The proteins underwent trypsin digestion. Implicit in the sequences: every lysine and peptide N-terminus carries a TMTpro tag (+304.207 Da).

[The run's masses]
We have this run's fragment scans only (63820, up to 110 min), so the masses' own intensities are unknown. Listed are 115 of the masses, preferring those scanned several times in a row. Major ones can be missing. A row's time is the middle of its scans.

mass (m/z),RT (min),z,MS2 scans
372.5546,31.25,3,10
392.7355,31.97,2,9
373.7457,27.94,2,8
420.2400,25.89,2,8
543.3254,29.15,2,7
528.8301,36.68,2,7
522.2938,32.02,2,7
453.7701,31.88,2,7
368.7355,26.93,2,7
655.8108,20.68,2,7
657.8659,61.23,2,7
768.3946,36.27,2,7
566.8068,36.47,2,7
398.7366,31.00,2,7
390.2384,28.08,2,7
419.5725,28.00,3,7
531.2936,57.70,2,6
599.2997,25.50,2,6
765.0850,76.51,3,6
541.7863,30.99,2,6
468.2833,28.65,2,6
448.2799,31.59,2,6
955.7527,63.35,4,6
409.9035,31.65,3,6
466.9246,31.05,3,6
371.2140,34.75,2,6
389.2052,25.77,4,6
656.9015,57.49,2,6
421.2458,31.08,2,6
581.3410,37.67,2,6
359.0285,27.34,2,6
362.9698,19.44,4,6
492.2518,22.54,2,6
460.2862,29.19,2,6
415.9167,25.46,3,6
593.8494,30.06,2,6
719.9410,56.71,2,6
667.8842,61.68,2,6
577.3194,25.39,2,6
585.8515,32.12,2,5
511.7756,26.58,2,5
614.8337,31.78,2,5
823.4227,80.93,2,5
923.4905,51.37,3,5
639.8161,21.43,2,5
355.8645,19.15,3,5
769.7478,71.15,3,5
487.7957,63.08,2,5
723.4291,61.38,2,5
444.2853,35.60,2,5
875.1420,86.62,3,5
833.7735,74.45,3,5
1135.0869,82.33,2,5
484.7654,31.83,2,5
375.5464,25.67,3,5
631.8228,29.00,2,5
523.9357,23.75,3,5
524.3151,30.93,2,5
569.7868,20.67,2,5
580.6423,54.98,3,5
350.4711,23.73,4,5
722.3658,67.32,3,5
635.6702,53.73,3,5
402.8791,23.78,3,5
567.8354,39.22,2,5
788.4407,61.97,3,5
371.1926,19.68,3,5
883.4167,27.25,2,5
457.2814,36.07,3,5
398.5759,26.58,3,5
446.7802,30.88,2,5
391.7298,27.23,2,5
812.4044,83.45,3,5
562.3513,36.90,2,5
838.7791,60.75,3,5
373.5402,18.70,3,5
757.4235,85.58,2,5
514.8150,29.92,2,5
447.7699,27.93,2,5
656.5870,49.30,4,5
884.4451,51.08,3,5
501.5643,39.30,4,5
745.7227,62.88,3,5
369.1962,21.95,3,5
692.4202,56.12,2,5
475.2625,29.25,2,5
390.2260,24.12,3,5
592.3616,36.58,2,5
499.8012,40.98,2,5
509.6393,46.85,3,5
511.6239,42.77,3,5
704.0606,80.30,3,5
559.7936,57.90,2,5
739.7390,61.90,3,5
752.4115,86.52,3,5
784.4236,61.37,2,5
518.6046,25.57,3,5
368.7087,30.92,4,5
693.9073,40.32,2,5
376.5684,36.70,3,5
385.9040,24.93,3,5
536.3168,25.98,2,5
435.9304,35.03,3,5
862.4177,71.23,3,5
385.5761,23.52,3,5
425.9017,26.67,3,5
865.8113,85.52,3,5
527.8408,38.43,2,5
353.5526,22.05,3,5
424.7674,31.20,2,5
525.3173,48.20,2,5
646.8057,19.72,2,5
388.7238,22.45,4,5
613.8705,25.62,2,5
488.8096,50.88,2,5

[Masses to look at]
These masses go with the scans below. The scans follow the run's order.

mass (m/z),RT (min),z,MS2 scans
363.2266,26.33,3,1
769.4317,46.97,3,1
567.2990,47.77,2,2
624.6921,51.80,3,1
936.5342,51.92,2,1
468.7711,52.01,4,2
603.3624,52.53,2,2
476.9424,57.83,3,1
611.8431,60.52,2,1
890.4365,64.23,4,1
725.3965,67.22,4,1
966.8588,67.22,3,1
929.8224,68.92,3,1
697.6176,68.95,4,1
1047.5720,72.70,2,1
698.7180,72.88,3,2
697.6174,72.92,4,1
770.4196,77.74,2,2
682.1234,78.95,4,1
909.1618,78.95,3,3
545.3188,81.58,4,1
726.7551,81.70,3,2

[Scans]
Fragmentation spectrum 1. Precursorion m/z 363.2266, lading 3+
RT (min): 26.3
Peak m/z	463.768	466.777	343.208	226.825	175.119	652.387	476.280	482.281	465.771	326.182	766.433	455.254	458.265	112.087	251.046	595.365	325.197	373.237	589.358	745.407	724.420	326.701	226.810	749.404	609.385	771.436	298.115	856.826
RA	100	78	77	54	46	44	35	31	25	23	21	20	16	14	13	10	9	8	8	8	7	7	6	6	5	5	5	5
Interpreted peaks: y1 +R 175.119, y3 +PA 343.208, b2 +NG 476.280, b3 +L 589.358, b4²⁺ +R 373.237, y3-H2O 325.197, y3-NH3 326.182, y4-NH3 482.281, y5-NH3 595.365, y6-NH3 652.387, y6-NH3²⁺ 326.701, b2-H2O 458.265, R-NH3 immonium 112.087
Ranked matches: {"NGLRPAR": "fairly confident"}

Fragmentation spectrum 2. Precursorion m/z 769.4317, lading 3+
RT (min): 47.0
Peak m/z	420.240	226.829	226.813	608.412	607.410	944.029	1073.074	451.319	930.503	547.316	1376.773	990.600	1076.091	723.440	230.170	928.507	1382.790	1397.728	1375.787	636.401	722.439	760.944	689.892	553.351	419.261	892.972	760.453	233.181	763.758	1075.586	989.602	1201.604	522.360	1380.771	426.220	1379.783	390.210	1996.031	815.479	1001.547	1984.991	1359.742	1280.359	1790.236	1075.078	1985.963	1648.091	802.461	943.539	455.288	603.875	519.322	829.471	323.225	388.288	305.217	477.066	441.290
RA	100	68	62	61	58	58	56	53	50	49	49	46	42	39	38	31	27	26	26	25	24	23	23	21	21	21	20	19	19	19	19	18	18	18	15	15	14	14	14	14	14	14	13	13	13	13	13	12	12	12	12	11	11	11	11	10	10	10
Interpreted peaks: y1 +K 451.319, y2 +A 522.360, y3 +N 636.401, y5 +EY 928.507, y8 +TGD 1201.604, y10 +PV 1397.728, y12²⁺ +GK 944.029, b1 +N[Deamidated] 420.240, b3²⁺ +GK 455.288, b5²⁺ +PV 553.351, b6²⁺ +T 603.875, b8²⁺ +GD 689.892, b11²⁺ +EYN 892.972, b4-NH3 989.602, p-NH3³⁺ 763.758, intact tag 305.217
Ranked matches: {"N[Deamidated]GKPVTGDEYNAK": "confident"}

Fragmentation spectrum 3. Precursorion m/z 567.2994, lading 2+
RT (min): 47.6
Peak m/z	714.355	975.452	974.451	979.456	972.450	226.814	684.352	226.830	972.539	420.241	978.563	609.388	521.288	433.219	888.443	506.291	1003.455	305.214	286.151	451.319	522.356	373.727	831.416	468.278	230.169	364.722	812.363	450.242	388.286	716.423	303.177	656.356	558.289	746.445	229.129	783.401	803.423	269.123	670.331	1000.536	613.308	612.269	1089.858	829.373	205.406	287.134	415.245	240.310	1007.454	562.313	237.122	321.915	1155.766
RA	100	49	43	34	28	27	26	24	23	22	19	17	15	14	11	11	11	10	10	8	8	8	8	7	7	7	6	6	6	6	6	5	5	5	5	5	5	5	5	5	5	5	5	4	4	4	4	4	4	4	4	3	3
Interpreted peaks: y3 +GAR 303.177, y4 +F 450.242, y5 +Y 613.308, y6 +T 714.355, b1 +D 420.241, b2 +T 521.288, b3 +Y 684.352, b4 +F 831.416, b5 +G 888.443, y2-NH3 229.129, y3-NH3 286.151, y4-NH3 433.219, a3 656.356, a4 803.423, p-H2O²⁺ 558.289, intact tag 305.214
Ranked matches: {"DTYFGAR": "confident"}

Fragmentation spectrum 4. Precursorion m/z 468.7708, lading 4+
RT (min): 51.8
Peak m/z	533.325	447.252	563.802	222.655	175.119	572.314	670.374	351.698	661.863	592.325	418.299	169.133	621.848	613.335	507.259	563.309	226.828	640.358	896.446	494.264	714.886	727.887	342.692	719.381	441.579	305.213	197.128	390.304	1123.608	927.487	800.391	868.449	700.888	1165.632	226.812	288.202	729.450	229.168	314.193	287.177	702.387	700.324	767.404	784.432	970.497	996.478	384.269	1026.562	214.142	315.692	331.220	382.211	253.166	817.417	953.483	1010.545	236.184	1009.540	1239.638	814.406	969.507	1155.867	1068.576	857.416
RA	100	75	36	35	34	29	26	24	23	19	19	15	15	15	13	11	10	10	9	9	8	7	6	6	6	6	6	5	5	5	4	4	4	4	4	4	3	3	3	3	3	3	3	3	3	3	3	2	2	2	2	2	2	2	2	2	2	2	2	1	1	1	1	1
Interpreted peaks: y1 +R 175.119, y2 +R 331.220, y3²⁺ +I 222.655, y4²⁺ +E 287.177, y5 +E 702.387, y5²⁺ 351.698, y6 +D 817.417, y9²⁺ +IGR 572.314, y10²⁺ +V 621.848, y11²⁺ +P 670.374, y11³⁺ 447.252, y12²⁺ +D 727.887, b1 +L 418.299, b2 +D 533.325, b4 +PV 729.450, b10²⁺ 714.886, y2-NH3 314.193, y3-NH3²⁺ 214.142, y5-H2O²⁺ 342.692, y6-NH3 800.391, y8-NH3²⁺ 507.259, y9-H2O²⁺ 563.309, y9-NH3²⁺ 563.802, y10-NH3²⁺ 613.335, y11-NH3²⁺ 661.863, y12-NH3²⁺ 719.381, a1 390.304, int. PV-CO 169.133, int. PV 197.128, intact tag 305.213
Ranked matches: {"LDPVIGRDEEIRR": "confident"}

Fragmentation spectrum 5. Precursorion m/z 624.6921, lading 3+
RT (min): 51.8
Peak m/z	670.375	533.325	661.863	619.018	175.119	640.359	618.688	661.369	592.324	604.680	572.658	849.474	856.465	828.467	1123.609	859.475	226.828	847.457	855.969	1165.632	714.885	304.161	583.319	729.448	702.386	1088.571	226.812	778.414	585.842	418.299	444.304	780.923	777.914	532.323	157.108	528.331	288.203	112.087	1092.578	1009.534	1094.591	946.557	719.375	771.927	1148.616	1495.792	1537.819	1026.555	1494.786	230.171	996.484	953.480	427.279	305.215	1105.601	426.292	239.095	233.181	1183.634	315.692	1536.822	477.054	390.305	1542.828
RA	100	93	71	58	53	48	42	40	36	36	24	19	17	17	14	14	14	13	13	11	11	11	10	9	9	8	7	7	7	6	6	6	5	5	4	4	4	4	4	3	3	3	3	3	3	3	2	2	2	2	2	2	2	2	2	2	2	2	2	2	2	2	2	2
The same neutral mass as scan 4, in a different charge state and at about the same time. Shared peaks include that scan's b1, b2, b4, b10²⁺, y1, y5 and y11²⁺.
Interpreted peaks: y1 +R 175.119, y3 +IR 444.304, y5 +EE 702.386, y11²⁺ 670.375, b1 +L 418.299, b2 +D 533.325, b4 +PV 729.448, b7²⁺ +IGR 528.331, b8²⁺ +D 585.842, b10²⁺ +EE 714.885, b12²⁺ +IR 849.474, y1-H2O 157.108, y3-H2O 426.292, y3-NH3 427.279, y11-H2O²⁺ 661.369, y11-NH3²⁺ 661.863, y12-NH3²⁺ 719.375, a1 390.305, p-H2O³⁺ 618.688, p-NH3³⁺ 619.018, R-NH3 immonium 112.087, intact tag 305.215
Ranked matches: {"LDPVIGRDEEIRR": "confident"}

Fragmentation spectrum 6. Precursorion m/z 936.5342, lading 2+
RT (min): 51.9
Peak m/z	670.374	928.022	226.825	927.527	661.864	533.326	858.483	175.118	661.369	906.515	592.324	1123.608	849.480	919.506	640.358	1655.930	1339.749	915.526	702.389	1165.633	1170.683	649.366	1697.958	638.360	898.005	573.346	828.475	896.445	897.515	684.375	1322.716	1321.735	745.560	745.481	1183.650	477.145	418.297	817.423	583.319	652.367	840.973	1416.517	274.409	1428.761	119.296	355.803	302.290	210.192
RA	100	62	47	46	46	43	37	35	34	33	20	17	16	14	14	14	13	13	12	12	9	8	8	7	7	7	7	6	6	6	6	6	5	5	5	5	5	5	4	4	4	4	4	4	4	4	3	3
Same neutral mass as scan 4, in a different charge state and at about the same time. Recurring here: that scan's b1, b2, y1, y5, y6 and y11²⁺.
Interpreted peaks: y1 +R 175.118, y4 +EIR 573.346, y5 +E 702.389, y6 +D 817.423, y11 1339.749, y11²⁺ 670.374, b1 +L 418.297, b2 +D 533.326, b8 1170.683, b10 +EE 1428.761, b12 +IR 1697.958, b12²⁺ 849.480, y5-H2O 684.375, y11-H2O 1321.735, y11-NH3 1322.716, y11-H2O²⁺ 661.369, y11-NH3²⁺ 661.864, b12-NH3²⁺ 840.973, p-H2O²⁺ 927.527, p-NH3²⁺ 928.022, int. PVIGRD 638.360
Ranked matches: {"LDPVIGRDEEIRR": "confident"}

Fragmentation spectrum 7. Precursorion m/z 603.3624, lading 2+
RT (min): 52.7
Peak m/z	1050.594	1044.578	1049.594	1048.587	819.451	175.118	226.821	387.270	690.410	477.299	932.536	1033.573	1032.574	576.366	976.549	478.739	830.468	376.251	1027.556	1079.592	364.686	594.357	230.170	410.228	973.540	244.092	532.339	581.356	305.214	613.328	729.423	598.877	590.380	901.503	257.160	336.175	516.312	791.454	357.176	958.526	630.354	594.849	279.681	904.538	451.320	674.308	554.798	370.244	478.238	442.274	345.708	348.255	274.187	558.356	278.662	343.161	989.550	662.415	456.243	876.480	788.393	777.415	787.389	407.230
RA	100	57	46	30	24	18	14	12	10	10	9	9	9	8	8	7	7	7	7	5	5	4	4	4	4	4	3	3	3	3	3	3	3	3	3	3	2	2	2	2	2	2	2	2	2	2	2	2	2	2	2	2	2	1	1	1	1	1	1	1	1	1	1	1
Interpreted peaks: y1 +R 175.118, y2 +V 274.187, y3 +L 387.270, y4 +E 516.312, y5 +N 630.354, y6 +V 729.423, b2 +TA 477.299, b3 +V 576.366, b4 +N 690.410, b5 +E 819.451, b6 +L 932.536, y2-NH3 257.160, y3-NH3 370.244, y5-NH3 613.328, b3-H2O 558.356, a4 662.415, a5 791.454, a6 904.538, p-H2O²⁺ 594.357, p-NH3²⁺ 594.849, int. VNE 343.161, int. NEL 357.176, int. VNEL 456.243, intact tag 305.214
Ranked matches: {"TAVNELVR": "doubtful", "TAVNEVLR": "doubtful", "ATVNEVLR": "doubtful"}
The order of two neighbouring residues is in doubt.

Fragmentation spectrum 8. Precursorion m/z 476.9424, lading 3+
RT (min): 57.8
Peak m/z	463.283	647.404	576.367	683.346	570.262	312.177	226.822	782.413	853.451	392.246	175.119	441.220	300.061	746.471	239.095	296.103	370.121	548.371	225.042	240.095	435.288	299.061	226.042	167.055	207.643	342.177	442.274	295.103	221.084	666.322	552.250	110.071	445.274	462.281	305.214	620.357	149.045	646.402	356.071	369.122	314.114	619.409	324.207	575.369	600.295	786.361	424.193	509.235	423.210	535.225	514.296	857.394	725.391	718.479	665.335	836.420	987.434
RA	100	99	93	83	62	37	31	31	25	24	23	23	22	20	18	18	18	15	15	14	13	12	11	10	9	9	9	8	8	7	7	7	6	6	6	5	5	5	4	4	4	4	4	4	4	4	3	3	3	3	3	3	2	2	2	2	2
Interpreted peaks: y1 +R 175.119, y2 +H 312.177, y3 +E 441.220, y4 +E 570.262, y5 +L 683.346, y5²⁺ 342.177, y6 +V 782.413, y7 +A 853.451, b1 +S 392.246, b2 +A 463.283, b3 +I 576.367, b4 +A 647.404, b5 +V 746.471, y3-H2O 423.210, y3-NH3 424.193, y4-H2O 552.250, y5-H2O 665.335, y5-NH3 666.322, y7-NH3 836.420, b2-H2O 445.274, a2 435.288, a3 548.371, a4 619.409, a5 718.479, int. LEEH 509.235, H immonium 110.071, intact tag 305.214
Ranked matches: {"SAIAVLEEHR": "confident"}

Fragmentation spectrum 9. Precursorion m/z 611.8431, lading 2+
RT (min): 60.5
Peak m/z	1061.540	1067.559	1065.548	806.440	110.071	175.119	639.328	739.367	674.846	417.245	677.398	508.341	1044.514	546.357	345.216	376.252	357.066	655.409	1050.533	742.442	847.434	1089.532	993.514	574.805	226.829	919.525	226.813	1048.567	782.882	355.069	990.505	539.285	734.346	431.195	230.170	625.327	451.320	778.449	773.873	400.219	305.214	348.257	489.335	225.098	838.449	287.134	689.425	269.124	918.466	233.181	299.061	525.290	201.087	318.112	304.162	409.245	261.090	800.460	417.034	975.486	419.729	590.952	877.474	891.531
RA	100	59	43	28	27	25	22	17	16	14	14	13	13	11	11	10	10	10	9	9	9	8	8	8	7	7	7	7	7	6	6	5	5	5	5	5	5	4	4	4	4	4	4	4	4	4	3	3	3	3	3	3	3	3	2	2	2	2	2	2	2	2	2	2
Interpreted peaks: y1 +R 175.119, y2 +E 304.162, y3 +L 417.245, y6 +GME 734.346, y7 +L 847.434, b1 +A 376.252, b2 +L 489.335, b3 +G 546.357, b4 +M 677.398, b5 +E 806.440, b6 +L 919.525, b7 +E 1048.567, y2-NH3 287.134, y3-NH3 400.219, a1 348.257, a5 778.449, a6 891.531, int. GME 318.112, int. LGME 431.195, intact tag 305.214
Ranked matches: {"ALGMELER": "confident"}

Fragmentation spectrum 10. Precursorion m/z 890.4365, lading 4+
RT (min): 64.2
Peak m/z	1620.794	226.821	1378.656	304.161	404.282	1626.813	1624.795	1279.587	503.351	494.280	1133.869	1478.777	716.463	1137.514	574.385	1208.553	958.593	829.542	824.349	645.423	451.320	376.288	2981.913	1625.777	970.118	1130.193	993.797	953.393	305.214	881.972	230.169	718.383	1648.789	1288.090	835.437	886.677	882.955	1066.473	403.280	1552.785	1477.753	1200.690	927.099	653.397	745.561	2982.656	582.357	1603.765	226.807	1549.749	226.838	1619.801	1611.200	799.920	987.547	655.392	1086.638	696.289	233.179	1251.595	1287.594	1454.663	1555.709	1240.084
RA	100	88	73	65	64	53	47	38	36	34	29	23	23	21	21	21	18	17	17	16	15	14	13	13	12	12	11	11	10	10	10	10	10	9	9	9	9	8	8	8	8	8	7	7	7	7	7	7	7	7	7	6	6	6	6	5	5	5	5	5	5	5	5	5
Interpreted peaks: y1 +K 451.320, y2 +M 582.357, y3 +A 653.397, b6 987.547, b6²⁺ 494.280, intact tag 305.214
Ranked matches: {"NRPSLDIYGNYAMNGRDEEYNEAMK": "doubtful", "NRPSLDLYGNYAMNGRDEEYNEAMK": "doubtful"}
The I/L forms fit the peaks equally well.

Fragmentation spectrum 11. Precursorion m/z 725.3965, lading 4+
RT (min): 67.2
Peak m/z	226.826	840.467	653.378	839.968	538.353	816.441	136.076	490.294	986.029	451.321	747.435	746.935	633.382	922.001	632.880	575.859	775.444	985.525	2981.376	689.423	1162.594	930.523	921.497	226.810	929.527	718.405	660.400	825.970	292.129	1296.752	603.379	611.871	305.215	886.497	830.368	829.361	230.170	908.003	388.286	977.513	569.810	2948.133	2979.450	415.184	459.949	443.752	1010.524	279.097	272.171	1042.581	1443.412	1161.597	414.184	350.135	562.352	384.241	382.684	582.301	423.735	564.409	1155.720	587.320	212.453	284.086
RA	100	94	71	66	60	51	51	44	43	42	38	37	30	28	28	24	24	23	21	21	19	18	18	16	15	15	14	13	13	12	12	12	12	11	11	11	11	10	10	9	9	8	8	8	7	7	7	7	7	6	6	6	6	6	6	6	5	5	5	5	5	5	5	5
Interpreted peaks: y1 +K 451.321, y2 +S 538.353, y3 +D 653.378, y4 +Y 816.441, y5 +L 929.527, b2 +NA 490.294, b3 +I 603.379, b4 +D 718.405, b5²⁺ +K 575.859, b6²⁺ +N 632.880, b7²⁺ +L 689.423, b8²⁺ +D 746.935, b9²⁺ +G 775.444, b10²⁺ +E 839.968, b11²⁺ +Y 921.497, b12²⁺ +Q 985.525, int. YD 279.097, int. YQ 292.129, int. GEY 350.135, int. LDGE 415.184, Y immonium 136.076, intact tag 305.215, b6²⁺ M+1 633.382, b8²⁺ M+1 747.435, b10²⁺ M+1 840.467, b11²⁺ M+1 922.001, b12²⁺ M+1 986.029
Ranked matches: {"NAIDKNLDGEYQLYDSK": "confident"}

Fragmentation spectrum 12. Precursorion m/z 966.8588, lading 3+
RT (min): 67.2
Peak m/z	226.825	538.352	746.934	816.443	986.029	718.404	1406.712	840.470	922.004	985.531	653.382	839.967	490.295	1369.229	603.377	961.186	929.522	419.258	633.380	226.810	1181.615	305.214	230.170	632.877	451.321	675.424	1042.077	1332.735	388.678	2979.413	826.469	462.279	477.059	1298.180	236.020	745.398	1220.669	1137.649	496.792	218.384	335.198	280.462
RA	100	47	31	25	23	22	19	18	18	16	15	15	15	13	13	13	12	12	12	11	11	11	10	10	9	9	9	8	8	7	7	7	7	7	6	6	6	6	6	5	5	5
Same neutral mass as scan 11, at another charge and at about the same time. Recurring here: scan 11's b8²⁺, b10²⁺, b12²⁺, y1, y2, y3, y4 and y5.
Interpreted peaks: y1 +K 451.321, y2 +S 538.352, y3 +D 653.382, y4 +Y 816.443, y5 +L 929.522, y9 1406.712, b1 +N 419.258, b2 +A 490.295, b3 +I 603.377, b4 +D 718.404, b6²⁺ +KN 632.877, b8²⁺ +LD 746.934, b10²⁺ +GE 839.967, b12²⁺ +YQ 985.531, b13²⁺ +L 1042.077, p-NH3³⁺ 961.186, intact tag 305.214, b6²⁺ M+1 633.380, b10²⁺ M+1 840.470, b12²⁺ M+1 986.029
Ranked matches: {"NAIDKNLDGEYQLYDSK": "confident"}

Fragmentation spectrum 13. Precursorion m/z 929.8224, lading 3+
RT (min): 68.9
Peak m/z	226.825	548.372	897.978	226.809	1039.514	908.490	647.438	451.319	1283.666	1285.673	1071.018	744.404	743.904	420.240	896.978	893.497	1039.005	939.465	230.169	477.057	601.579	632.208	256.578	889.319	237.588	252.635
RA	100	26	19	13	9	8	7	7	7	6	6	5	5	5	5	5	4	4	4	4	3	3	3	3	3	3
Interpreted peaks: y1 +K 451.319, y2 +P 548.372, y3 +V 647.438, y5 +MD 893.497, b1 +D 420.240, b6 939.465, b8²⁺ +KD 743.904, b13²⁺ 1071.018, p-CH4SO³⁺ 908.490, b8²⁺ M+1 744.404
Ranked matches: {"DAYGEVKDNM[Oxidation]FMDVPK": "leaning", "DAYGEVKDNMFM[Oxidation]DVPK": "doubtful"}
Localization is not certain.

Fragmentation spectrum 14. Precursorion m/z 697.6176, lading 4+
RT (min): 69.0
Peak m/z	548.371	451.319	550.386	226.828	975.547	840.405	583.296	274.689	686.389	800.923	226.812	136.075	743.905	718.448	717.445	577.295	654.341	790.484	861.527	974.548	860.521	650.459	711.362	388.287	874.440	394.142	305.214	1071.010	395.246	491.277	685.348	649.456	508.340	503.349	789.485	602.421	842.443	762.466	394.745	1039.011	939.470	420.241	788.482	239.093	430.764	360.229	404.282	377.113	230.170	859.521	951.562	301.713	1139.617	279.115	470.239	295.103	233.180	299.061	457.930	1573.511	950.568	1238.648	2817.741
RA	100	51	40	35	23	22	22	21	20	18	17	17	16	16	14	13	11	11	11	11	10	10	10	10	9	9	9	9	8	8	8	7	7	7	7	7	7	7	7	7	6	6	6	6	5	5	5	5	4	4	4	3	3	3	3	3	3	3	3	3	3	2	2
Interpreted peaks: y1 +K 451.319, y2 +P 548.371, y2²⁺ 274.689, y4 +DV 762.466, b1 +D 420.241, b2 +A 491.277, b3 +Y 654.341, b4 +G 711.362, b5 +E 840.405, b6 +V 939.470, b7²⁺ +K 686.389, b8²⁺ +D 743.905, b9²⁺ +N 800.923, b10²⁺ +M[Oxidation] 874.440, b13²⁺ +FMD 1071.010, int. FM 279.115, int. DNM[Oxidation] 377.113, int. FMD 394.142, Y immonium 136.075, intact tag 305.214
Ranked matches: {"DAYGEVKDNM[Oxidation]FMDVPK": "fairly confident", "DAYGEVKDNMFM[Oxidation]DVPK": "doubtful"}
Localization is not certain.
Apparently also in the isolation window: VVVDAADYNDAVVK, charge 3, m/z 696.06; its peaks: b2 503.349, y2 550.386, b3 602.421, y3 649.456, b4 717.445, b5 788.482, b6 859.521, b7 974.548

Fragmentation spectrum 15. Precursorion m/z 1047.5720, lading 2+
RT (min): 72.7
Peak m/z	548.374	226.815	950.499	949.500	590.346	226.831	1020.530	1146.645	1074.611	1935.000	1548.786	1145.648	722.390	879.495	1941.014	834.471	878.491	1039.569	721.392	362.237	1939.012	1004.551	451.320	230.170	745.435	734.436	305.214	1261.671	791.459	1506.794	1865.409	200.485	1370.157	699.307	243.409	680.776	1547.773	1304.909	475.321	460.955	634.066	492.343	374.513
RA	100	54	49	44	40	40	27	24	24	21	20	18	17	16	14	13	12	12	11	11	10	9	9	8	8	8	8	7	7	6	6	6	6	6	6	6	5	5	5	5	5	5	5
Interpreted peaks: y1 +K 451.320, y2 +P 548.374, y4 +GE 734.436, y5 +G 791.459, y6 +S 878.491, y8 +PV 1074.611, y9 +A 1145.648, b1 +G 362.237, b2 +I 475.321, b3 +D 590.346, b4 +M 721.392, b5 +L 834.471, b6 +D 949.500, b7 +A 1020.530, intact tag 305.214, b6 M+1 950.499, y9 M+1 1146.645
Ranked matches: {"GIDMLDAPVSGGEPK": "confident"}

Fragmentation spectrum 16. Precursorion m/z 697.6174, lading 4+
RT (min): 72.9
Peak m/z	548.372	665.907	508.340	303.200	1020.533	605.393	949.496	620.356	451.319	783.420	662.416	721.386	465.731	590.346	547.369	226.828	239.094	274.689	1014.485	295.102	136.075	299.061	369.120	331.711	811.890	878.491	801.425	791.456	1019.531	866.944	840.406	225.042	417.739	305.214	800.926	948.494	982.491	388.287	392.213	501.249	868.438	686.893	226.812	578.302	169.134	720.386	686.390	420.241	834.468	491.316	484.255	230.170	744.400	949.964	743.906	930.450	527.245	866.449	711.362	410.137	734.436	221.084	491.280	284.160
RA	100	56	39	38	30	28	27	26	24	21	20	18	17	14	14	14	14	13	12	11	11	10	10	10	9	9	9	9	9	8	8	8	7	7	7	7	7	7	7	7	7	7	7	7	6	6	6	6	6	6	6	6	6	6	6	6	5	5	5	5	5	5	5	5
The same precursor as scan 14, but 4 min later. A modification may sit on another residue here, which would move the fragments between the two sites. The peaks in common include that scan's b4, b5, b7²⁺, b8²⁺, b9²⁺, y1, y2 and y2²⁺.
Interpreted peaks: y1 +K 451.319, y2 +P 548.372, y2²⁺ 274.689, b1 +D 420.241, b2 +A 491.280, b4 +YG 711.362, b5 +E 840.406, b7²⁺ +VK 686.390, b8²⁺ +D 743.906, b9²⁺ +N 800.926, b10²⁺ +M 866.449, int. FM[Oxidation]D 410.137, Y immonium 136.075, intact tag 305.214, b7²⁺ M+1 686.893, b8²⁺ M+1 744.400, b9²⁺ M+1 801.425, b10²⁺ M+1 866.944
Ranked matches: {"DAYGEVKDNMFM[Oxidation]DVPK": "fairly confident", "DAYGEVKDNM[Oxidation]FMDVPK": "doubtful"}
Localization is not certain.

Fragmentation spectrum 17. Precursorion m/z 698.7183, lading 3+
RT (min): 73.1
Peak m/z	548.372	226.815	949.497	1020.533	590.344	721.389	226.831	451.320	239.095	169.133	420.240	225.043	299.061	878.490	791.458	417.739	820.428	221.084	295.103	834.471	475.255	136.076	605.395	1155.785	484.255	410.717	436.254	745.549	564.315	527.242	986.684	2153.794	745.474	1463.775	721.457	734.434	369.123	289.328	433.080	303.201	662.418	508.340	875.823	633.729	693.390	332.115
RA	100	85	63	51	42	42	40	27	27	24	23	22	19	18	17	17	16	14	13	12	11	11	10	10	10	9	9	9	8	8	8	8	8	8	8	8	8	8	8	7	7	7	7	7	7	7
Same neutral mass as scan 15, in a different charge state and at about the same time. Recurring here: scan 15's b5, b6, b7, y1, y2, y4, y5 and y6.
Interpreted peaks: y1 +K 451.320, y2 +P 548.372, y4 +GE 734.434, y5 +G 791.458, y6 +S 878.490, b3 +GID 590.344, b4 +M 721.389, b5 +L 834.471, b6 +D 949.497, b7 +A 1020.533, a4 693.390, int. PVSGGE 527.242
Ranked matches: {"GIDMLDAPVSGGEPK": "confident"}

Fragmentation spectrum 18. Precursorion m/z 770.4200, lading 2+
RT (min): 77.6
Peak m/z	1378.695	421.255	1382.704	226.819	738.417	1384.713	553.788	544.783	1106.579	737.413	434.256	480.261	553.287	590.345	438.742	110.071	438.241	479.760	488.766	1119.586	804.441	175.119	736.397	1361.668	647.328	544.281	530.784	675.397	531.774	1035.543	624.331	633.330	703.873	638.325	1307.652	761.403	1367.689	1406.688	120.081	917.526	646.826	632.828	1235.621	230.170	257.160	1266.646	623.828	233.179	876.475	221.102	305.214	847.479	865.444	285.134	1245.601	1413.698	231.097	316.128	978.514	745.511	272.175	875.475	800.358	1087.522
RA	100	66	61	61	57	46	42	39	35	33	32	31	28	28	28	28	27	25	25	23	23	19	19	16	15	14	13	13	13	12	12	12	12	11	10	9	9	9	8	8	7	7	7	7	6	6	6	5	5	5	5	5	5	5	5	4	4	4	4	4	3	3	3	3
Interpreted peaks: y1 +R 175.119, y3 +FV 421.255, y6 +LSD 736.397, y7 +E 865.444, y8 +I 978.514, y9 +G 1035.543, y10 +A 1106.579, y10²⁺ 553.788, b1 +E 434.256, b4 +AGI 675.397, b5 +E 804.441, b6 +L 917.526, b8 +SD 1119.586, b9 +F 1266.646, y2-NH3 257.160, y10-H2O²⁺ 544.783, F immonium 120.081, intact tag 305.214
Ranked matches: {"EAGIELSDFVR": "confident"}

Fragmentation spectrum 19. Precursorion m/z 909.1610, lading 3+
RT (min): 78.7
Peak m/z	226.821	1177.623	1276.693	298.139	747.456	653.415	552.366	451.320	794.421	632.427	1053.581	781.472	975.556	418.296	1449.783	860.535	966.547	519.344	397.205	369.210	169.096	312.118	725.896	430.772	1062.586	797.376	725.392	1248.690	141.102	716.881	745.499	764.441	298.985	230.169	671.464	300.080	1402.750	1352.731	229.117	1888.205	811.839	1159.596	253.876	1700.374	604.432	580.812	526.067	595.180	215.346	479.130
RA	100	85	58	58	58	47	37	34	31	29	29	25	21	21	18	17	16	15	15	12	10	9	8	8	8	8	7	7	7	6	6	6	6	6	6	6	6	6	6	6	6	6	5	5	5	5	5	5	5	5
Interpreted peaks: y1 +K 451.320, y2 +T 552.366, y3 +T 653.415, y4 +Q 781.472, y6 +GQ 966.547, y7 +S 1053.581, y10 +AEV 1352.731, y11 +P 1449.783, y11²⁺ 725.392, b1 +L 418.296, b2 +T 519.344, b3 +I 632.427, b4 +D 747.456, b5 +L 860.535, b6 +D 975.556, b7 +S 1062.586, b8 +D 1177.623, b9 +V 1276.693, y4-NH3 764.441, y11-NH3²⁺ 716.881, a3 604.432, a9 1248.690, int. PA-CO 141.102, int. PA 169.096, int. ID 229.117, int. PAE 298.139, int. VPAE 397.205, y11²⁺ M+1 725.896
Ranked matches: {"LTIDLDSDVPAEVSGQQTTK": "confident"}

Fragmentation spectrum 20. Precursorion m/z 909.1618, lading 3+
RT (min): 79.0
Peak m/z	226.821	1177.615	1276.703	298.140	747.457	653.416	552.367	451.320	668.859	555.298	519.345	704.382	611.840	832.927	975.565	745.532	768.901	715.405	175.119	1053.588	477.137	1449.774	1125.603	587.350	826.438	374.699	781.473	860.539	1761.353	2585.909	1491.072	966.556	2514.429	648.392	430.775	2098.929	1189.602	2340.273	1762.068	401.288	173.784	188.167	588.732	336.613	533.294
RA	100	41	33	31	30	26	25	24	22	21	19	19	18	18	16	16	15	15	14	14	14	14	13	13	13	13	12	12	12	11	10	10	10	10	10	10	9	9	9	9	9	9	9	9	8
The same precursor as scan 19 and at about the same time. Recurring here: scan 19's b9, y1, y2, y3, y4, y6, y7 and y11.
Interpreted peaks: y1 +K 451.320, y2 +T 552.367, y3 +T 653.416, y4 +Q 781.473, y6 +GQ 966.556, y7 +S 1053.588, y11 1449.774, b2 +LT 519.345, b4 +ID 747.457, b5 +L 860.539, b6 +D 975.565, b8 +SD 1177.615, b9 +V 1276.703, int. PAE 298.140
Ranked matches: {"LTIDLDSDVPAEVSGQQTTK": "confident"}
Apparently also in the isolation window: RGDDFITLNAEQAM[Oxidation]QGAADILR, charge 3, m/z 909.13; its peaks: y1 175.119, y3 401.288, y5 587.350, y7 715.405, y11 1189.602

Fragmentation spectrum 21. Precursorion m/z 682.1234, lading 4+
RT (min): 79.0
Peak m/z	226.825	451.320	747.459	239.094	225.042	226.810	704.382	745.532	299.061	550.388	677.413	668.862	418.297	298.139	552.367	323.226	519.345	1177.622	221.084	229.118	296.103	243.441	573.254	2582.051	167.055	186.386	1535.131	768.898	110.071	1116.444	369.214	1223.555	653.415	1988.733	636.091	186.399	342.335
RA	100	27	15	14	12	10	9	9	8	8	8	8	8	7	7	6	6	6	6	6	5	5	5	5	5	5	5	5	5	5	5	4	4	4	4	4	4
Same neutral mass as scan 20, at another charge and at about the same time. Shared peaks include scan 20's b2, b4, b8, y1, y2 and y3.
Interpreted peaks: y1 +K 451.320, y2 +T 552.367, y3 +T 653.415, b1 +L 418.297, b2 +T 519.345, b4 +ID 747.459, b8 1177.622, int. PAE 298.139
Ranked matches: {"LTIDLDSDVPAEVSGQQTTK": "fairly confident"}

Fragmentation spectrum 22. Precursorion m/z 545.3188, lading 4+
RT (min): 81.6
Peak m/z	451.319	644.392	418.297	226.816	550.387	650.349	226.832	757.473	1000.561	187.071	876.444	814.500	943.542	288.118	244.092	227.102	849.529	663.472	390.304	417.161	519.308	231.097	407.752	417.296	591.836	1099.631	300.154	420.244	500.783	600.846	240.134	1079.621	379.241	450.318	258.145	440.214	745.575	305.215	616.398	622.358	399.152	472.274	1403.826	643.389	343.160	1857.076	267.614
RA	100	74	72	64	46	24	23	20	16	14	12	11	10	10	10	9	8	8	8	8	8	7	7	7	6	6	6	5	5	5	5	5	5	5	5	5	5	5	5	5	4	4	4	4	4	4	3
Interpreted peaks: y1 +K 451.319, y2 +V 550.387, y3 +L 663.472, y5 +GE 849.529, y7 +TE 1079.621, b1 +L 418.297, b3 +PE 644.392, b4 +L 757.473, b5 +G 814.500, b6 +E 943.542, b7 +G 1000.561, b8 +V 1099.631, a1 390.304, a3 616.398, int. GE 187.071, int. PE 227.102, int. TE 231.097, int. GVT-H2O 240.134, int. GEG 244.092, int. GVT 258.145, int. TEG 288.118, int. ELG 300.154, int. GEGV 343.160, int. TEGE 417.161, intact tag 305.215
Ranked matches: {"LPELGEGVTEGELVK": "confident"}

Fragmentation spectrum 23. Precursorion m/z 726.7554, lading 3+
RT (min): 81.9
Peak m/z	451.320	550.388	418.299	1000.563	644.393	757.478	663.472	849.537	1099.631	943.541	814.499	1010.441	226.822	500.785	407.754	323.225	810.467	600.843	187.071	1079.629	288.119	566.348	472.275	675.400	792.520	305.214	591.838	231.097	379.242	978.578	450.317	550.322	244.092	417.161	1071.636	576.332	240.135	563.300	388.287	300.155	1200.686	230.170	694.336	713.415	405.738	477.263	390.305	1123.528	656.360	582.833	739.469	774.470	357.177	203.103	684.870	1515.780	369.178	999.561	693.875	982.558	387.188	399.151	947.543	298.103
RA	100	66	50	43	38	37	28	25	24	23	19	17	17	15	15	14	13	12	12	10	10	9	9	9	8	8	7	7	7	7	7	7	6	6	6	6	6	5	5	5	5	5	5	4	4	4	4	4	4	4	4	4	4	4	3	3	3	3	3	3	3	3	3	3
The same neutral mass as scan 22, at another charge and at about the same time. Recurring here: scan 22's b6, b7, b8, y1, y2, y3, y5 and y7.
Interpreted peaks: y1 +K 451.320, y2 +V 550.388, y3 +L 663.472, y4 +E 792.520, y5 +G 849.537, y6 +E 978.578, y7 +T 1079.629, b1 +L 418.299, b3 +PE 644.393, b4 +L 757.478, b5 +G 814.499, b6 +E 943.541, b7 +G 1000.563, b8 +V 1099.631, b9 +T 1200.686, b12 +EGE 1515.780, b4-H2O 739.469, b7-H2O 982.558, a1 390.305, a8 1071.636, int. GE 187.071, int. TE-CO 203.103, int. TE 231.097, int. GEG 244.092, int. TEG 288.119, int. ELG 300.155, int. LGEG 357.177, int. EGVT 387.188, int. TEGE 417.161, intact tag 305.214
Ranked matches: {"LPELGEGVTEGELVK": "confident"}

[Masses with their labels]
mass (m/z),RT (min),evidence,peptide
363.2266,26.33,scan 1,NGLRPAR
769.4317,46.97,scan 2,N[Deamidated]GKPVTGDEYNAK
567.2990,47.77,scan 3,DTYFGAR
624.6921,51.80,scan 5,LDPVIGRDEEIRR
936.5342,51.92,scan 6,LDPVIGRDEEIRR
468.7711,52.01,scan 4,LDPVIGRDEEIRR
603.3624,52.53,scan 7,TAVNELVR (only a guess)
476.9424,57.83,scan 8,SAIAVLEEHR
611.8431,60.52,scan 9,ALGMELER
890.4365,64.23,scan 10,NRPSLDIYGNYAMNGRDEEYNEAMK (only a guess)
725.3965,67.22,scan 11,NAIDKNLDGEYQLYDSK
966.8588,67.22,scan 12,NAIDKNLDGEYQLYDSK
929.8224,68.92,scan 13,DAYGEVKDNM[Oxidation]FMDVPK (site uncertain)
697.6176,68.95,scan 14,DAYGEVKDNM[Oxidation]FMDVPK (site uncertain)
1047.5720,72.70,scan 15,GIDMLDAPVSGGEPK
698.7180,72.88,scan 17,GIDMLDAPVSGGEPK
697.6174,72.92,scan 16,DAYGEVKDNMFM[Oxidation]DVPK (site uncertain)
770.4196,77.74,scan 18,EAGIELSDFVR
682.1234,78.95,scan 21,LTIDLDSDVPAEVSGQQTTK
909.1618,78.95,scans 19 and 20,LTIDLDSDVPAEVSGQQTTK
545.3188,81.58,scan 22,LPELGEGVTEGELVK
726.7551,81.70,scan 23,LPELGEGVTEGELVK